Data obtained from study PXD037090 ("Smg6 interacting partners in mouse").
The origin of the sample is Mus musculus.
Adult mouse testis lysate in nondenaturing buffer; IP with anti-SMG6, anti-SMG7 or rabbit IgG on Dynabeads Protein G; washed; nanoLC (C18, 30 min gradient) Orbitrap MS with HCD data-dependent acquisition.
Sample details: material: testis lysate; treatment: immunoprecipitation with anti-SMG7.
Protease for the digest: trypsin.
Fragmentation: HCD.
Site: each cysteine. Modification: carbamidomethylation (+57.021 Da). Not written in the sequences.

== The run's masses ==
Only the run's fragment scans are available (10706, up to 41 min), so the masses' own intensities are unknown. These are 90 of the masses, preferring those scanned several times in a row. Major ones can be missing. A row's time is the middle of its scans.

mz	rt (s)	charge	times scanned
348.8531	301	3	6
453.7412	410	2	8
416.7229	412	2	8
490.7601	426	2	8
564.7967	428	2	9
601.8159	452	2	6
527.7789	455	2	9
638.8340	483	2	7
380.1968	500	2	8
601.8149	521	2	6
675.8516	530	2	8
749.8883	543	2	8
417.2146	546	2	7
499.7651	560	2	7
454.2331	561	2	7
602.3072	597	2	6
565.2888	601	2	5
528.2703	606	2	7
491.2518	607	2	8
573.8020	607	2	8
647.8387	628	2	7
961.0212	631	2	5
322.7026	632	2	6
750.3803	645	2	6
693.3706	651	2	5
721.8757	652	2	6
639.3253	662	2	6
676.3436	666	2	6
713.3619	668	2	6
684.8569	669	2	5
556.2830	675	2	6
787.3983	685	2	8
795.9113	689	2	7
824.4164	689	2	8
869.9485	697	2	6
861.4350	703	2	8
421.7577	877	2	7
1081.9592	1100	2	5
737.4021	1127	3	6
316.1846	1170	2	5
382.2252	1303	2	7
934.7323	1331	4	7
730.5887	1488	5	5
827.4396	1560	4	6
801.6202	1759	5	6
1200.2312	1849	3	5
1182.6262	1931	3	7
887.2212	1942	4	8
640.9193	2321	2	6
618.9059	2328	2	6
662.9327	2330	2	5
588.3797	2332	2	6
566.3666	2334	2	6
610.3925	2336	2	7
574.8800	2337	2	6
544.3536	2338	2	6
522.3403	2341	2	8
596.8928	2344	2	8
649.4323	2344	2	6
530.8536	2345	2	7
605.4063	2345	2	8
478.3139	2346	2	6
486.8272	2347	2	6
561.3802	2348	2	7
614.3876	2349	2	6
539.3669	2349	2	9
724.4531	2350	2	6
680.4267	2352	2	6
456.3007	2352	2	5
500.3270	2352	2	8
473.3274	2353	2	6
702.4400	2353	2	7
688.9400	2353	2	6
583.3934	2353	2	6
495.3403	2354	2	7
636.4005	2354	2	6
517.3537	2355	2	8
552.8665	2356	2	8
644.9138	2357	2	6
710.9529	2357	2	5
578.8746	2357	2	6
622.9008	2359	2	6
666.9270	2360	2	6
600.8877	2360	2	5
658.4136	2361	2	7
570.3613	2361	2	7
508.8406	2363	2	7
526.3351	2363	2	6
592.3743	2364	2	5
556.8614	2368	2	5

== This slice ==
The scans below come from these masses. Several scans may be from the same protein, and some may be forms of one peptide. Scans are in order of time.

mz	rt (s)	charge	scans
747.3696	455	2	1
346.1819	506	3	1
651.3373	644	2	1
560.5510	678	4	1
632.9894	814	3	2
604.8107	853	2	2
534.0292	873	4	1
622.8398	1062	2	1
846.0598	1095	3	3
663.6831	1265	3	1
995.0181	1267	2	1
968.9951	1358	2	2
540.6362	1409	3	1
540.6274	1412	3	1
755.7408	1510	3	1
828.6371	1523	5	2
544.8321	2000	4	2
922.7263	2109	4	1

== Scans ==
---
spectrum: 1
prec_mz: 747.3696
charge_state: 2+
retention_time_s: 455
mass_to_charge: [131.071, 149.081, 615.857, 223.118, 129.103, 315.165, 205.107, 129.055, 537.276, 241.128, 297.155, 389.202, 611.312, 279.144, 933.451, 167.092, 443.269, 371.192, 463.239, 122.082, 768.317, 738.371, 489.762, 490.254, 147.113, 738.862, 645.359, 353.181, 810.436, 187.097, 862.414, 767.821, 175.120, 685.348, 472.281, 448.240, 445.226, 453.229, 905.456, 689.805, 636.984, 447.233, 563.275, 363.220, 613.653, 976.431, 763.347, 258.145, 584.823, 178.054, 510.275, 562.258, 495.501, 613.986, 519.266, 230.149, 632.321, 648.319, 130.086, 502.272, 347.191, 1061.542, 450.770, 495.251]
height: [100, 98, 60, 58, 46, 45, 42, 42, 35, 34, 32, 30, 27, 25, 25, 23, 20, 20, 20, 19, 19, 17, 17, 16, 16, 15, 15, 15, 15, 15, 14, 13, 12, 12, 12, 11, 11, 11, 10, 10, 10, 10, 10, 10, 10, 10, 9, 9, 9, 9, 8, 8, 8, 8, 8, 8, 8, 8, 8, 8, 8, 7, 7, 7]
Fragment annotation: 147.113 (y1), 347.191 (y3), 448.240 (y4), 648.319 (y6), 763.347 (y7), 862.414 (y8), 933.451 (y9), 1061.542 (y10), 632.321 (b6), 129.103 (y1-18), 130.086 (y1-17), 258.145 (y2-18), 738.371 (precursor-18(2+)), 738.862 (precursor-17(2+))
Leading candidate: ETTTKAVDAETAEK 0.90
Protein: Immunoglobulin G-binding protein G (spg, P06654, Streptococcus sp.), a common contaminant

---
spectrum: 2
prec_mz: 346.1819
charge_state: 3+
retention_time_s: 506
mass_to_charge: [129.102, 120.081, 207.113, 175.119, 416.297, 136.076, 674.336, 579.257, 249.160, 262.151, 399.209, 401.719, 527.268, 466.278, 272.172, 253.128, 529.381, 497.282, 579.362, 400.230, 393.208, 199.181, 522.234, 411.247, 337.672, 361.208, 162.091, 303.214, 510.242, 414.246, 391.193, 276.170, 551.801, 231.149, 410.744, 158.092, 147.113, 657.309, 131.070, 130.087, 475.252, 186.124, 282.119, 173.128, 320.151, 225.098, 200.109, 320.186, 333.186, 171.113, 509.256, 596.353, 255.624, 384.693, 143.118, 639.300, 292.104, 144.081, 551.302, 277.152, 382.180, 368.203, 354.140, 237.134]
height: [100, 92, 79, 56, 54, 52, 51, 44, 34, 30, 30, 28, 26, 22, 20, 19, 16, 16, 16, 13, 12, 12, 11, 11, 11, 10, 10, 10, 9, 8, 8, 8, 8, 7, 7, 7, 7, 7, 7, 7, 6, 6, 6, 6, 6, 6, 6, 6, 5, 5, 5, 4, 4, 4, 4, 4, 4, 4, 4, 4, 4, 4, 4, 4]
Fragment annotation: 175.119 (y1), 262.151 (y2), 399.209 (y3), 200.109 (y3(2+)), 527.268 (y4), 674.336 (y5), 337.672 (y5(2+)), 401.719 (y6(2+)), 475.252 (y7(2+)), 158.092 (y1-17), 382.180 (y3-17), 509.256 (y4-18), 510.242 (y4-17), 255.624 (y4-17(2+)), 657.309 (y5-17), 393.208 (y6-17(2+)), 207.113 (a2), 225.098 (int. HS), 276.170 (int. FK), 120.081 (immonium F)
Leading candidate: SFKFQHSR 0.99
Protein: RBR-type E3 ubiquitin transferase (1700001J11Rik, A0ABJ3HP09)

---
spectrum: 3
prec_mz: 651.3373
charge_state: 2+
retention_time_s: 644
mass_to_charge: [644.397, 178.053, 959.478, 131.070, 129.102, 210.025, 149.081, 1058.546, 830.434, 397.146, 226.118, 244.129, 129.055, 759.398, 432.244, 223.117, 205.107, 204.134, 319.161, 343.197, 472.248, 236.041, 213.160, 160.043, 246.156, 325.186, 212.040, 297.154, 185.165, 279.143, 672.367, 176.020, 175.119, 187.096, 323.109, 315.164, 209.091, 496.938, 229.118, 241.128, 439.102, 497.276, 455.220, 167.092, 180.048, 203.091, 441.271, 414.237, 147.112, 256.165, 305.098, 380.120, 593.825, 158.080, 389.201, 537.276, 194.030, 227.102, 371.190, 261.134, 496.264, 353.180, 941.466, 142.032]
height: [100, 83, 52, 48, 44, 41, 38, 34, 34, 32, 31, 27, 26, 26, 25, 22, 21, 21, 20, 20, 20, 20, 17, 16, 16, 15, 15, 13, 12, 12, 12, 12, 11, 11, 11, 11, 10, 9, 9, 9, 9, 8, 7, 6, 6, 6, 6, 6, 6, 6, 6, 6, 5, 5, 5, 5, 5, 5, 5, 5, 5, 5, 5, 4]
Fragment annotation: 175.119 (y1), 246.156 (y2), 672.367 (y6), 759.398 (y7), 959.478 (y9), 1058.546 (y10), 593.825 (y11(2+)), 244.129 (b2), 343.197 (b3), 941.466 (y9-18), 226.118 (b2-18), 227.102 (b2-17), 325.186 (b3-18)
Leading candidate: DKVEASSLPEAR 0.99
Protein: La-related protein 7 (Larp7, Q05CL8)

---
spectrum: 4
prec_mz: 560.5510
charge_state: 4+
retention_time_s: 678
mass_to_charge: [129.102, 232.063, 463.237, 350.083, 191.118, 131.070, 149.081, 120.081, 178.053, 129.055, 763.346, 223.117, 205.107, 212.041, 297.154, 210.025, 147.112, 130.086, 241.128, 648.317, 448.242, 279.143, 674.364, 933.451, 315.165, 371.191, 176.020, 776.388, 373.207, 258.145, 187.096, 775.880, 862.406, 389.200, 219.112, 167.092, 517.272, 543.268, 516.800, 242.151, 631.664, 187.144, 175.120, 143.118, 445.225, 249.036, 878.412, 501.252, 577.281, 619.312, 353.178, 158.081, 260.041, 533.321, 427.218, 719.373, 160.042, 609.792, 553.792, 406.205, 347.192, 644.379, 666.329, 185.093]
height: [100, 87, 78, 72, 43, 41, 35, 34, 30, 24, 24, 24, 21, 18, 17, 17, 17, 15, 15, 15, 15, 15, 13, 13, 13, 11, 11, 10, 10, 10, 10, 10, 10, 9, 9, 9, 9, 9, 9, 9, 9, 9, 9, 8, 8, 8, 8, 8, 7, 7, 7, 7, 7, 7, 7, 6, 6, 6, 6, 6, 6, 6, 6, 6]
Fragment annotation: none
Leading candidate: no reliable match

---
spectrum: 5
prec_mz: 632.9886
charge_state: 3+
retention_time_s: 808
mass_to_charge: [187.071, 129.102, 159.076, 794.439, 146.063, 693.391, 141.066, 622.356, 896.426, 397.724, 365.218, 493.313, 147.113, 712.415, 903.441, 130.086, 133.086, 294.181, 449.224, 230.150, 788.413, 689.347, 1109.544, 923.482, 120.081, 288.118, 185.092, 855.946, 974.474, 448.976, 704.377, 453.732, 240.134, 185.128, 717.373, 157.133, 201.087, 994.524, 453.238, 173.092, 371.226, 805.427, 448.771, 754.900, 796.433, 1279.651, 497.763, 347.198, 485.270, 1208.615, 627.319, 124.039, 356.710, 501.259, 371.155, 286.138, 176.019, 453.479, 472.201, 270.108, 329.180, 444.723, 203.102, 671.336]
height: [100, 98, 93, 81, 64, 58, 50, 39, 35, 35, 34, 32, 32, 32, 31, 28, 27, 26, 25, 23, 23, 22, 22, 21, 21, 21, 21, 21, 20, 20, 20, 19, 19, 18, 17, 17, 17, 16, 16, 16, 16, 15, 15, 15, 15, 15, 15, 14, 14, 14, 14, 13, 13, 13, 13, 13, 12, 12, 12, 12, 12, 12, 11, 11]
Fragment annotation: 147.113 (y1), 294.181 (y2), 365.218 (y3), 493.313 (y4), 622.356 (y5), 693.391 (y6), 347.198 (y6(2+)), 794.439 (y7), 397.724 (y7(2+)), 923.482 (y8), 994.524 (y9), 497.763 (y9(2+)), 1109.544 (y10), 1208.615 (y11), 1279.651 (y12), 704.377 (y13(2+)), 754.900 (y14(2+)), 805.427 (y15(2+)), 855.946 (y16(2+)), 187.071 (b2), 288.118 (b3), 689.347 (b7), 788.413 (b8), 903.441 (b9), 974.474 (b10), 129.102 (y1-18), 130.086 (y1-17), 453.238 (y8-18(2+)), 453.732 (y8-17(2+)), 270.108 (b3-18), 371.155 (b4-18), 472.201 (b5-18), 671.336 (b7-18), 159.076 (a2), 627.319 (precursor-17(3+)), 173.092 (int. TA), 185.092 (int. TT-18), 201.087 (int. AE), 203.102 (int. TT), 230.150 (int. TK), 286.138 (int. AVD), 329.180 (int. AEK), 120.081 (immonium F)
Leading candidate: GETTTKAVDAETAEKAFK 0.99
Protein: Immunoglobulin G-binding protein G (spg, P06654, Streptococcus sp.), a common contaminant

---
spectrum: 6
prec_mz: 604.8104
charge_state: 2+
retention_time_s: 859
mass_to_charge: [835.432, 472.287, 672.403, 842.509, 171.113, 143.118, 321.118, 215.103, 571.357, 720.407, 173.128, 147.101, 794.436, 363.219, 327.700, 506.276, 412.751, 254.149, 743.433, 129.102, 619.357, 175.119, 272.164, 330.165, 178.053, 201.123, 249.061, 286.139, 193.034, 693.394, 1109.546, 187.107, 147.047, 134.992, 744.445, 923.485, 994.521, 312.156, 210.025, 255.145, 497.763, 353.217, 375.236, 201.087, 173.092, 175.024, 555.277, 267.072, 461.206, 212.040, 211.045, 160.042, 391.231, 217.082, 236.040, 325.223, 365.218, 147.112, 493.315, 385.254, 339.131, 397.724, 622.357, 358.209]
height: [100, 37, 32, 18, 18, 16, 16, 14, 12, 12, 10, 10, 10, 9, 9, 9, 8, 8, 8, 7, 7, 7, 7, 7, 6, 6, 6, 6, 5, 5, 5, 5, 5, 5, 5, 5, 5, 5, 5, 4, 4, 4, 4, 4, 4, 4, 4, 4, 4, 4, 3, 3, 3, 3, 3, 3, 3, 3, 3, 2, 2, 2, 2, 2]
Against scan 5, the neutral mass is about 688.34 Da lighter. Shared peaks include that scan's y5, y6, y7, y7(2+), y8, y9, y9(2+) and y10. Shifted by that mass: that scan's b9 to 215.103 (b2 here), b10 to 286.139 (b3 here).
Fragment annotation: 147.112 (y1), 365.218 (y3), 493.315 (y4), 622.357 (y5), 693.394 (y6), 794.436 (y7), 397.724 (y7(2+)), 923.485 (y8), 994.521 (y9), 497.763 (y9(2+)), 1109.546 (y10), 555.277 (y10(2+)), 215.103 (b2), 286.139 (b3), 129.102 (y1-18), 187.107 (a2)
Leading candidate: VDAETAEKAFK 0.90
Protein: Immunoglobulin G-binding protein G (spg, P06654, Streptococcus sp.), a common contaminant

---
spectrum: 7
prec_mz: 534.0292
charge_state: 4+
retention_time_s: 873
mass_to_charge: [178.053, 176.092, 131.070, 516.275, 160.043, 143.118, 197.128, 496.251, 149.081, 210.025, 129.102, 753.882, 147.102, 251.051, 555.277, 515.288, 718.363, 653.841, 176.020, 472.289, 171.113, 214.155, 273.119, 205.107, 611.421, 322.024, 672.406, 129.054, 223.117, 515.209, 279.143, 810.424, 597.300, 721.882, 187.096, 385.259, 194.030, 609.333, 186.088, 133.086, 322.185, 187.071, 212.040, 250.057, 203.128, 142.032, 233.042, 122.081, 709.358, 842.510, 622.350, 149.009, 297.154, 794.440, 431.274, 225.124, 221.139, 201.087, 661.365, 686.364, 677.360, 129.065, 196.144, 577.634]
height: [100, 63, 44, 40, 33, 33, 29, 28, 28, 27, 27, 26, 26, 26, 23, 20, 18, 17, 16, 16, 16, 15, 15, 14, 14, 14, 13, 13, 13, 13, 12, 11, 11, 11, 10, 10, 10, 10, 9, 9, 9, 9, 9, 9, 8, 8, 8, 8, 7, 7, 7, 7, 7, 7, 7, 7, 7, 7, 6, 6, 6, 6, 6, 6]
Fragment annotation: 431.274 (y3), 661.365 (y5), 597.300 (y9(2+)), 653.841 (y10(2+)), 718.363 (y11(2+)), 753.882 (y12(2+)), 810.424 (y13(2+)), 129.102 (y1-18), 686.364 (y11-64(2+)), 709.358 (y11-18(2+)), 721.882 (y12-64(2+)), 225.124 (b2-17), 496.251 (b5-18), 609.333 (b6-18), 214.155 (a2)
Leading candidate: QLSGQLAELKEQM[Oxidation]TEQRK 0.90
Protein: Inositol 1,4,5-trisphosphate-gated calcium channel ITPR2 (Itpr2, Q9Z329)

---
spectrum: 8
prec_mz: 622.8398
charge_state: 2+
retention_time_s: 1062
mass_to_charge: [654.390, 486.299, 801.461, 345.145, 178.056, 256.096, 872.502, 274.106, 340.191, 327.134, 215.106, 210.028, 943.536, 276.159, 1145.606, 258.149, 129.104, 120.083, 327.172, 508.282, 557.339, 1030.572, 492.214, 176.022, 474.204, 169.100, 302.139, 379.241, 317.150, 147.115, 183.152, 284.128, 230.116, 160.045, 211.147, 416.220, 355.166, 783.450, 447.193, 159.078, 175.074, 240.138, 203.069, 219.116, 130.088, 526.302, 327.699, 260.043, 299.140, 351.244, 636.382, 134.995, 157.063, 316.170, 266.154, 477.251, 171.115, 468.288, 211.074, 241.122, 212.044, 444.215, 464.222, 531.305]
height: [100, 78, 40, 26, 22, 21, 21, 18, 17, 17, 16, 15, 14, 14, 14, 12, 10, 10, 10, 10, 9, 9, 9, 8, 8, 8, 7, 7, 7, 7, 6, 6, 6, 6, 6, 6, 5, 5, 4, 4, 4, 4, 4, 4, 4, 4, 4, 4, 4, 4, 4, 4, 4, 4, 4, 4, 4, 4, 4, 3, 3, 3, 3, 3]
Fragment annotation: 147.115 (y1), 276.159 (y2), 654.390 (b6), 327.699 (b6(2+)), 129.104 (y1-18), 130.088 (y1-17), 258.149 (y2-18), 636.382 (b6-18)
Leading candidate: VPDLKTSEVEK 0.35
Protein: Neuronal acetylcholine receptor subunit alpha-4 (Chrna4, O70174), if the peptide is right

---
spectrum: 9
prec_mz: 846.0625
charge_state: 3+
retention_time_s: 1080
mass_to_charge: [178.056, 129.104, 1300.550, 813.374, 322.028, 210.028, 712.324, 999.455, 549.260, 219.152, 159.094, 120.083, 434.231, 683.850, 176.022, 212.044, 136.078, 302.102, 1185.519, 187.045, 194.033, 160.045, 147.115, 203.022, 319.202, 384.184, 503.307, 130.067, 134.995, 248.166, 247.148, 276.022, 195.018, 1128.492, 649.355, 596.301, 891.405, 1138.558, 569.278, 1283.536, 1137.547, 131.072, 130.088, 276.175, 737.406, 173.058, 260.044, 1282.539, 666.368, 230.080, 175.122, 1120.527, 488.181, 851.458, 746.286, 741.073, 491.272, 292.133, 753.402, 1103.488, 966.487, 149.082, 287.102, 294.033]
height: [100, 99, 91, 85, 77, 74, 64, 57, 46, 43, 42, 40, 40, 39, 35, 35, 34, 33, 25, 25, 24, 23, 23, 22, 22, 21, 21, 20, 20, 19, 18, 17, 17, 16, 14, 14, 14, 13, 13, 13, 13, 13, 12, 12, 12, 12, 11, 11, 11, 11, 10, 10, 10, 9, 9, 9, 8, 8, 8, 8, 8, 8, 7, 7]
Fragment annotation: 147.115 (y1), 248.166 (y2), 319.202 (y3), 434.231 (y4), 549.260 (y5), 712.324 (y6), 813.374 (y7), 999.455 (y8), 1128.492 (y9), 1185.519 (y10), 1300.550 (y11), 247.148 (b2), 503.307 (b4), 666.368 (b5), 737.406 (b6), 851.458 (b7), 966.487 (b8), 1137.547 (b10), 569.278 (b10(2+)), 129.104 (y1-18), 130.088 (y1-17), 1282.539 (y11-18), 1120.527 (b10-17), 219.152 (a2), 173.058 (int. DG), 230.080 (int. ND), 276.175 (int. FK), 287.102 (int. DNG), 292.133 (int. QY), 302.102 (int. DGE), 488.181 (int. DGEW), 491.272 (int. KQYA), 120.083 (immonium F), 136.078 (immonium Y), 159.094 (immonium W), 1138.558 (b10 M+1), 1283.536 (y11-18 M+1)
Leading candidate: VFKQYANDNGVDGEWTYDDATK 0.90
Protein: Immunoglobulin G-binding protein G (spg, P06654, Streptococcus sp.), a common contaminant

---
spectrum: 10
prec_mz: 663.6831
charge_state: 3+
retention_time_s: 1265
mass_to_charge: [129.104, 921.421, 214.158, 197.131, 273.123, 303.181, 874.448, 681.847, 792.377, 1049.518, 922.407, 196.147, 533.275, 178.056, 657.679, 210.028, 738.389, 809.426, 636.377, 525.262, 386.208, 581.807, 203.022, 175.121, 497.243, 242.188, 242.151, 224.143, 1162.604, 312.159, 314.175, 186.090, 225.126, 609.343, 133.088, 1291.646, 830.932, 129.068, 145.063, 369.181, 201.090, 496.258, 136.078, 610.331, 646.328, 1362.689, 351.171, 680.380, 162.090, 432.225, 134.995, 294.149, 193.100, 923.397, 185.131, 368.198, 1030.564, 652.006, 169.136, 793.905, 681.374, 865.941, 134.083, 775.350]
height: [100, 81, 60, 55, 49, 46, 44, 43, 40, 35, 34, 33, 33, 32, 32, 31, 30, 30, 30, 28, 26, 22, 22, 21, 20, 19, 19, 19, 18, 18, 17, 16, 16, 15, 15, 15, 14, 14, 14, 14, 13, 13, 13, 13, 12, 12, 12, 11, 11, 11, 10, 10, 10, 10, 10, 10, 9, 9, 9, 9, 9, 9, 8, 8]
Relative to scan 7, this peptide measures about 144.06 Da lighter. Shifted by that mass, divided by the ion's charge: that scan's y9(2+) to 525.262 (y8(2+) here), y10(2+) to 581.807 (y9(2+) here), y11(2+) to 646.328 (y10(2+) here), y12(2+) to 681.847 (y11(2+) here), y13(2+) to 738.389 (y12(2+) here).
Fragment annotation: 175.121 (y1), 303.181 (y2), 432.225 (y3), 533.275 (y4), 792.377 (y6), 921.421 (y7), 1049.518 (y8), 525.262 (y8(2+)), 1162.604 (y9), 581.807 (y9(2+)), 1291.646 (y10), 646.328 (y10(2+)), 1362.689 (y11), 681.847 (y11(2+)), 738.389 (y12(2+)), 830.932 (y14(2+)), 874.448 (y15(2+)), 242.151 (b2), 386.208 (b4), 775.350 (y6-17), 793.905 (y13-17(2+)), 865.941 (y15-17(2+)), 224.143 (b2-18), 225.126 (b2-17), 312.159 (b3-17), 368.198 (b4-18), 369.181 (b4-17), 496.258 (b5-18), 497.243 (b5-17), 609.343 (b6-18), 610.331 (b6-17), 680.380 (b7-18), 809.426 (b8-18), 214.158 (a2), 657.679 (precursor-18(3+)), 145.063 (int. SG), 185.131 (int. LA), 186.090 (int. GQ), 201.090 (int. AE), 242.188 (int. LK), 273.123 (int. SGQ), 314.175 (int. LAE)
Leading candidate: QLSGQLAELKEQMTEQR 0.90
Protein: Inositol 1,4,5-trisphosphate-gated calcium channel ITPR2 (Itpr2, Q9Z329)

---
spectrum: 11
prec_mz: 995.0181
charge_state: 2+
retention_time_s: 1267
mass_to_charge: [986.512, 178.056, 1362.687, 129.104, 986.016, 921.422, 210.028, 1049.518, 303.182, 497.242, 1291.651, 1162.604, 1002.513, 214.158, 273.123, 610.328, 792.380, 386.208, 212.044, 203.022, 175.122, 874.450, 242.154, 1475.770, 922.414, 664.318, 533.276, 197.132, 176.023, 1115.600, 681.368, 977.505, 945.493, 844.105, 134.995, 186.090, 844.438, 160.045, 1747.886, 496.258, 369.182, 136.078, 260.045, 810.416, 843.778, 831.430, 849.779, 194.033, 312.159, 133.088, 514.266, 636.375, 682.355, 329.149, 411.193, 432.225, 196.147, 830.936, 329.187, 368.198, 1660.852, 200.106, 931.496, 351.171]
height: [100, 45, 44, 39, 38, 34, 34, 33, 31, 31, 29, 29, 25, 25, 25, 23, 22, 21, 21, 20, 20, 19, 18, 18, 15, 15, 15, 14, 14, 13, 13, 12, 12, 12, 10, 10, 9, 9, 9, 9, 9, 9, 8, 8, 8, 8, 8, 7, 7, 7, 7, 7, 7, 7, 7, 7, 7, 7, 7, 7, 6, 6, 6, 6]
Same neutral mass as scan 10, in a different charge state and at about the same time. Recurring here: scan 10's y6, y7, y8, y9, y10, y11, y14(2+) and y15(2+).
Fragment annotation: 175.122 (y1), 303.182 (y2), 432.225 (y3), 533.276 (y4), 664.318 (y5), 792.380 (y6), 921.422 (y7), 1049.518 (y8), 1162.604 (y9), 1291.651 (y10), 1362.687 (y11), 1475.770 (y12), 1660.852 (y14), 830.936 (y14(2+)), 1747.886 (y15), 874.450 (y15(2+)), 242.154 (b2), 329.187 (b3), 386.208 (b4), 514.266 (b5), 312.159 (b3-17), 368.198 (b4-18), 369.182 (b4-17), 496.258 (b5-18), 497.242 (b5-17), 610.328 (b6-17), 681.368 (b7-17), 810.416 (b8-17), 214.158 (a2), 986.016 (precursor-18(2+)), 986.512 (precursor-17(2+)), 186.090 (int. GQ), 273.123 (int. SGQ)
Leading candidate: QLSGQLAELKEQMTEQR 0.90
Protein: Inositol 1,4,5-trisphosphate-gated calcium channel ITPR2 (Itpr2, Q9Z329)

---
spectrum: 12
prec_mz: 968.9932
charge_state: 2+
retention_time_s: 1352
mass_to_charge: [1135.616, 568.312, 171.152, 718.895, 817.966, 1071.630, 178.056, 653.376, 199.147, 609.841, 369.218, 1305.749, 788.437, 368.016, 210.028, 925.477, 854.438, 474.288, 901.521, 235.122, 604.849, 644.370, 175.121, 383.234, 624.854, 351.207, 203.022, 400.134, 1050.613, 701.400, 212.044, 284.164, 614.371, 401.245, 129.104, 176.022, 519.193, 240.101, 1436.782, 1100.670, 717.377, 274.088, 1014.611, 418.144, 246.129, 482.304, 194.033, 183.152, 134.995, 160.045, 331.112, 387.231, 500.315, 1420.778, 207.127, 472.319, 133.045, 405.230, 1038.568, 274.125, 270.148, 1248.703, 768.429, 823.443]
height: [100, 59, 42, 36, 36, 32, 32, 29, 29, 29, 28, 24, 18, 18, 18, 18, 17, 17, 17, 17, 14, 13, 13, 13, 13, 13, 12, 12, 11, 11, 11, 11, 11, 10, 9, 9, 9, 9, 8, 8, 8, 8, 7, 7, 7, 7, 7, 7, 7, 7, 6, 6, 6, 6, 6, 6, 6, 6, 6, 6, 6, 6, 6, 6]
Fragment annotation: 175.121 (y1), 614.371 (y6), 701.400 (y7), 788.437 (y8), 901.521 (y9), 1014.611 (y10), 1071.630 (y11), 604.849 (y12(2+)), 1305.749 (y13), 653.376 (y13(2+)), 1420.778 (y14), 274.088 (b2), 331.112 (b3), 418.144 (b4), 644.370 (y13-18(2+)), 823.443 (y17-18(2+)), 400.134 (b4-18), 369.218 (int. SPLA), 401.245 (int. LLSS), 405.230 (int. PHGL), 133.045 (immonium C(cam))
Leading candidate: [Acetyl]-ACGSVDPHGLLSSPLASAR 0.90
Protein: Serine protease 46 (Prss46, Q5M8S2)

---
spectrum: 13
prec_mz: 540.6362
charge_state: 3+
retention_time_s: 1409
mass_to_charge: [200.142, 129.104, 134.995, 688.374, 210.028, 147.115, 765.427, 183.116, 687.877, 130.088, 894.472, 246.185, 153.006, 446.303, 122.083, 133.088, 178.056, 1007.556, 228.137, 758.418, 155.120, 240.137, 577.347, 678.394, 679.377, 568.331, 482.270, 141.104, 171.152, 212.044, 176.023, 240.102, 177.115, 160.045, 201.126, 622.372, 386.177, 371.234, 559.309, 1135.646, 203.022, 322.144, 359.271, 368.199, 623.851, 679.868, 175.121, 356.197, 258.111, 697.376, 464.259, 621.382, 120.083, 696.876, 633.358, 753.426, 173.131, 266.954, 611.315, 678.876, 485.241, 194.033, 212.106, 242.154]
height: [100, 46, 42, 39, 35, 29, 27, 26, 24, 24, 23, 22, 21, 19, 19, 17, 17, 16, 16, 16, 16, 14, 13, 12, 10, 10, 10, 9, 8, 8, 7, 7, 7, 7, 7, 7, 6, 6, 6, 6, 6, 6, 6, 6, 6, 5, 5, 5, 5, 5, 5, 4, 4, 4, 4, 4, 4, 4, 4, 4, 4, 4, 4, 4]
Fragment annotation: 147.115 (y1), 246.185 (y2), 359.271 (y3), 446.303 (y4), 577.347 (y5), 678.394 (y6), 765.427 (y7), 894.472 (y8), 1007.556 (y9), 1135.646 (y10), 568.331 (y10(2+)), 753.426 (y13(2+)), 228.137 (b2), 356.197 (b3), 485.241 (b4), 129.104 (y1-18), 130.088 (y1-17), 623.851 (y11-18(2+)), 687.877 (y12-18(2+)), 688.374 (y12-17(2+)), 200.142 (a2), 173.131 (int. SL-28), 183.116 (int. SL-18), 201.126 (int. SL), 240.102 (int. QE-18), 242.154 (int. LQ), 258.111 (int. QE), 371.234 (int. EKL)
Leading candidate: NLQEKLESTMSLVK 0.90
Protein: Inositol 1,4,5-trisphosphate-gated calcium channel ITPR2 (Itpr2, Q9Z329)

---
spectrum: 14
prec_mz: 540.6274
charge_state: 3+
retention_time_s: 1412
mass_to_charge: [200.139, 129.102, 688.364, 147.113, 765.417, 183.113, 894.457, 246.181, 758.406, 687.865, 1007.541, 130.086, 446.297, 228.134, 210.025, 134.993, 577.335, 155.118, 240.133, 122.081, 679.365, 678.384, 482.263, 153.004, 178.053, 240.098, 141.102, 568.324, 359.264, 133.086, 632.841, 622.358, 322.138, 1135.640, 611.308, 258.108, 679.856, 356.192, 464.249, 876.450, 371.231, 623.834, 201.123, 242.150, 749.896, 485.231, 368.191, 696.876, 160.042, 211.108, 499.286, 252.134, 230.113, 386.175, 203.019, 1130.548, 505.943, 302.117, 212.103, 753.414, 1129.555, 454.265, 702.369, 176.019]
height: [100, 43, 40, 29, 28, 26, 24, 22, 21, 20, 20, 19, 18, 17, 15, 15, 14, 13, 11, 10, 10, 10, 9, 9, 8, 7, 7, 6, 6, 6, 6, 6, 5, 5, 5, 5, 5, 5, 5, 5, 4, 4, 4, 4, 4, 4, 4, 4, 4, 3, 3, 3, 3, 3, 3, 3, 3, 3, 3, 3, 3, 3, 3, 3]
The same precursor as scan 13 and at about the same time. Recurring here: that scan's y5, y6, y7, y8, y9, y10, y10(2+) and y13(2+).
Fragment annotation: 147.113 (y1), 246.181 (y2), 359.264 (y3), 446.297 (y4), 577.335 (y5), 678.384 (y6), 765.417 (y7), 894.457 (y8), 1007.541 (y9), 1135.640 (y10), 568.324 (y10(2+)), 632.841 (y11(2+)), 696.876 (y12(2+)), 753.414 (y13(2+)), 228.134 (b2), 356.192 (b3), 485.231 (b4), 129.102 (y1-18), 130.086 (y1-17), 876.450 (y8-18), 623.834 (y11-18(2+)), 687.865 (y12-18(2+)), 688.364 (y12-17(2+)), 211.108 (b2-17), 200.139 (a2), 183.113 (int. SL-18), 201.123 (int. SL), 230.113 (int. QE-28), 240.098 (int. QE-18), 242.150 (int. LQ), 258.108 (int. QE), 371.231 (int. EKL), 499.286 (int. LQEK)
Leading candidate: NLQEKLESTMSLVK 0.99
Protein: Inositol 1,4,5-trisphosphate-gated calcium channel ITPR2 (Itpr2, Q9Z329)

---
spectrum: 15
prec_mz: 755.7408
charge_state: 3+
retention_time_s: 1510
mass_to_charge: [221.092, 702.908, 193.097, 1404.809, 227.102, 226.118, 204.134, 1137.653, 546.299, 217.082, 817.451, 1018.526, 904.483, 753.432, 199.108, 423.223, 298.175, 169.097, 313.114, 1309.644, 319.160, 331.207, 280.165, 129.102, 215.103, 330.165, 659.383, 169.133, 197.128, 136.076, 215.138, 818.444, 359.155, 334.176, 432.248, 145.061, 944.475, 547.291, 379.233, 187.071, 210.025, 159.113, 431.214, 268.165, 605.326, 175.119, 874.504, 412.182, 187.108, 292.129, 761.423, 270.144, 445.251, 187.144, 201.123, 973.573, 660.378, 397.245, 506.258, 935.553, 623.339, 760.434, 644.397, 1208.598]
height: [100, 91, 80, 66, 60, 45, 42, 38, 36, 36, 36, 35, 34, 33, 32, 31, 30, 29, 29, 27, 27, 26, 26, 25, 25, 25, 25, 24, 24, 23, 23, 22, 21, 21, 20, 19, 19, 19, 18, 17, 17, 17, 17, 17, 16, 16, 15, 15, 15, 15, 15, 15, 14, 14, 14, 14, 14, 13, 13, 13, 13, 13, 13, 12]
Fragment annotation: none
Leading candidate: no peptide assigned

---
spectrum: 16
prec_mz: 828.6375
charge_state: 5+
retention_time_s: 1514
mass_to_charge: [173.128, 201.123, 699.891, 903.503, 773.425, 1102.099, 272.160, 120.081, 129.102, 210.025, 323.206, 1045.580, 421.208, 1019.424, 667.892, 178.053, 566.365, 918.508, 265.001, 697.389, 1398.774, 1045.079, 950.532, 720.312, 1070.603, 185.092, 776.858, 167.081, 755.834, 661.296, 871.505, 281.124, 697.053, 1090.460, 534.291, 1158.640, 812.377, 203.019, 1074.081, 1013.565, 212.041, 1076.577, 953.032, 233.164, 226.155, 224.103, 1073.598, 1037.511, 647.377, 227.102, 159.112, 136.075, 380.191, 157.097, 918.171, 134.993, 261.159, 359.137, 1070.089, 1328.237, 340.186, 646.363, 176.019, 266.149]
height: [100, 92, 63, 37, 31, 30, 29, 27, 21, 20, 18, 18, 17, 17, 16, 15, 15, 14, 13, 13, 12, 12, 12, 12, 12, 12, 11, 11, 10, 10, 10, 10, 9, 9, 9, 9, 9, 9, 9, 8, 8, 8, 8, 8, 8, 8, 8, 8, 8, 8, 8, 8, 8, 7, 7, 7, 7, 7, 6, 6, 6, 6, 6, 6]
Fragment annotation: 1076.577 (y9), 1398.774 (y12), 699.891 (y12(2+)), 773.425 (y13(2+)), 903.503 (y15(2+)), 953.032 (y16(2+)), 1045.079 (y18(2+)), 697.053 (y18(3+)), 1073.598 (y19(2+)), 1102.099 (y20(2+)), 1158.640 (y21(2+)), 1328.237 (y24(2+)), 918.171 (y25(3+)), 950.532 (y26(3+)), 201.123 (b2), 272.160 (b3), 667.892 (y12-64(2+)), 871.505 (y15-64(2+)), 173.128 (a2), 157.097 (int. PS-28), 167.081 (int. PS-18), 185.092 (int. PS), 226.155 (int. KP), 227.102 (int. PE), 233.164 (int. FI-28), 261.159 (int. FI), 323.206 (int. PPK), 340.186 (int. PEL), 359.137 (int. PTC), 421.208 (int. PPPE), 534.291 (int. PPPEL), 647.377 (int. PPPELL), 661.296 (int. PSTCSK), 120.081 (immonium F), 697.389 (y18(3+) M+1), 918.508 (y25(3+) M+1), 1045.580 (y18(2+) M+1)
Leading candidate: TVAPSTCSKPTCPPPELLGGPSVFIFPPKPKDTLM[Oxidation]ISR 0.90

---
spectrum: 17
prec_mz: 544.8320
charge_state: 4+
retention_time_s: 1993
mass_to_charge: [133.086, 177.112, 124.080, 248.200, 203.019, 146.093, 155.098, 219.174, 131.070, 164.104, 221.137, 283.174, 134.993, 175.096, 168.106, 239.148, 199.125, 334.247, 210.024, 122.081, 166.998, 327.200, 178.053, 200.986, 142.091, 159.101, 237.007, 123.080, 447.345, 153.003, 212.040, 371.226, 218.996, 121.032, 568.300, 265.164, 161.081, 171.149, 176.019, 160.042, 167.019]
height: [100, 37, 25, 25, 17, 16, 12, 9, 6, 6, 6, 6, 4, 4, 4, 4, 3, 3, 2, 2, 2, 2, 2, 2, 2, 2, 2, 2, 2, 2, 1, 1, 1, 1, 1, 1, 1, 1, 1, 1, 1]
Fragment annotation: none
Leading candidate: no reliable match

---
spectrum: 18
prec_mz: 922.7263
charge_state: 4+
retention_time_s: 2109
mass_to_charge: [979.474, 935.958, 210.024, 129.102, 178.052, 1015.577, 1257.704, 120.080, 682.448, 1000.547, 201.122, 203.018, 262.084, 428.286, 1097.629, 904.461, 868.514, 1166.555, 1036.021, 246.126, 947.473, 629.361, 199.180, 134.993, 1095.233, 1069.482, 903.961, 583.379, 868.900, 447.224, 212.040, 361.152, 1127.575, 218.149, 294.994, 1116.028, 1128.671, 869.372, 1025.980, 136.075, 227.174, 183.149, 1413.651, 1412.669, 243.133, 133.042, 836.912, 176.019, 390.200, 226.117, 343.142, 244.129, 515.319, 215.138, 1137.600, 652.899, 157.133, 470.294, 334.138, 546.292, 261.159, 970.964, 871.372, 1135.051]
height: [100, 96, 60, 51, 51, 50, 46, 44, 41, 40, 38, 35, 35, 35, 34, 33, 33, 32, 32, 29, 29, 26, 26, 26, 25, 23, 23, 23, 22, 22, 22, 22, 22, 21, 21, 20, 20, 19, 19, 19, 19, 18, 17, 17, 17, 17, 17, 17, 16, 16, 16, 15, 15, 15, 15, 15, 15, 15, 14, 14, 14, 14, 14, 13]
Fragment annotation: 218.149 (y2), 428.286 (y4), 515.319 (y5), 1000.547 (y9), 1137.600 (y10), 1412.669 (y12), 836.912 (y14(2+)), 935.958 (y16(2+)), 979.474 (y17(2+)), 1036.021 (y18(2+)), 1116.028 (y19(2+)), 1166.555 (y20(2+)), 227.174 (b2), 470.294 (b4), 583.379 (b5), 682.448 (b6), 868.514 (b8), 1015.577 (b9), 1128.671 (b10), 1257.704 (b11), 629.361 (b11(2+)), 129.102 (y1-18), 201.122 (y2-17), 903.961 (y16-64(2+)), 947.473 (y17-64(2+)), 970.964 (y17-17(2+)), 199.180 (a2), 215.138 (int. LE-28), 226.117 (int. PQ), 243.133 (int. LE), 244.129 (int. DK), 261.159 (int. FL), 262.084 (int. TC), 334.138 (int. GEF), 343.142 (int. VTC-18), 361.152 (int. VTC), 390.200 (int. EFL), 447.224 (int. GEFL), 120.080 (immonium F), 133.042 (immonium C(cam)), 904.461 (y16-64(2+) M+1)
Leading candidate: LLDKLVGEFLEVTCISPTFICDHPQIM[Oxidation]SPLAK 0.99
Protein: Lysine--tRNA ligase (Kars1, Q99MN1)

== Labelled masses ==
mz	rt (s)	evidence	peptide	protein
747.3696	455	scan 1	ETTTKAVDAETAEK	spg of Streptococcus sp., a contaminant
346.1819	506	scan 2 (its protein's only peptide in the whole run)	SFKFQHSR	RBR-type E3 ubiquitin transferase (A0ABJ3HP09) (rests on one peptide)
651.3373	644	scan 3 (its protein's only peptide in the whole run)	DKVEASSLPEAR	Larp7 (rests on one peptide)
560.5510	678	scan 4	unassigned	-
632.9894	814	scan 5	GETTTKAVDAETAEKAFK	spg of Streptococcus sp., a contaminant
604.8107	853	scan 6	VDAETAEKAFK	spg of Streptococcus sp., a contaminant
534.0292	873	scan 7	QLSGQLAELKEQM[Oxidation]TEQRK	Itpr2
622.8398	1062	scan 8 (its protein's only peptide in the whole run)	VPDLKTSEVEK (only a guess)	Chrna4, if the peptide is right (rests on one peptide)
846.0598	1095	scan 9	VFKQYANDNGVDGEWTYDDATK	spg of Streptococcus sp., a contaminant
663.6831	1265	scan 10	QLSGQLAELKEQMTEQR	Itpr2
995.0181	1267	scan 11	QLSGQLAELKEQMTEQR	Itpr2
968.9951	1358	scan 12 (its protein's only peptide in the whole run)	[Acetyl]-ACGSVDPHGLLSSPLASAR	Prss46 (rests on one peptide)
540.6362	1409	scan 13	NLQEKLESTMSLVK	Itpr2
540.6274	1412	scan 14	NLQEKLESTMSLVK	Itpr2
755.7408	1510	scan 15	unassigned	-
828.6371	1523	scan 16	TVAPSTCSKPTCPPPELLGGPSVFIFPPKPKDTLM[Oxidation]ISR	-
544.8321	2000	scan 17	likely a PEG-type polymer or detergent, one of a series with steps of C2H4O	-
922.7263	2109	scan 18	LLDKLVGEFLEVTCISPTFICDHPQIM[Oxidation]SPLAK	Kars1

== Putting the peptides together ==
- Scans 1, 5, 6 and 9: 4 peptides of Immunoglobulin G-binding protein G (spg, P06654, Streptococcus sp.), a common contaminant. These scans cover residues 255-276 and 310-327 of its 448 residues.
- Scans 7, 10, 11, 13 and 14: 3 peptides of Inositol 1,4,5-trisphosphate-gated calcium channel ITPR2 (Itpr2, Q9Z329). These scans cover residues 2648-2679 of its 2701 residues.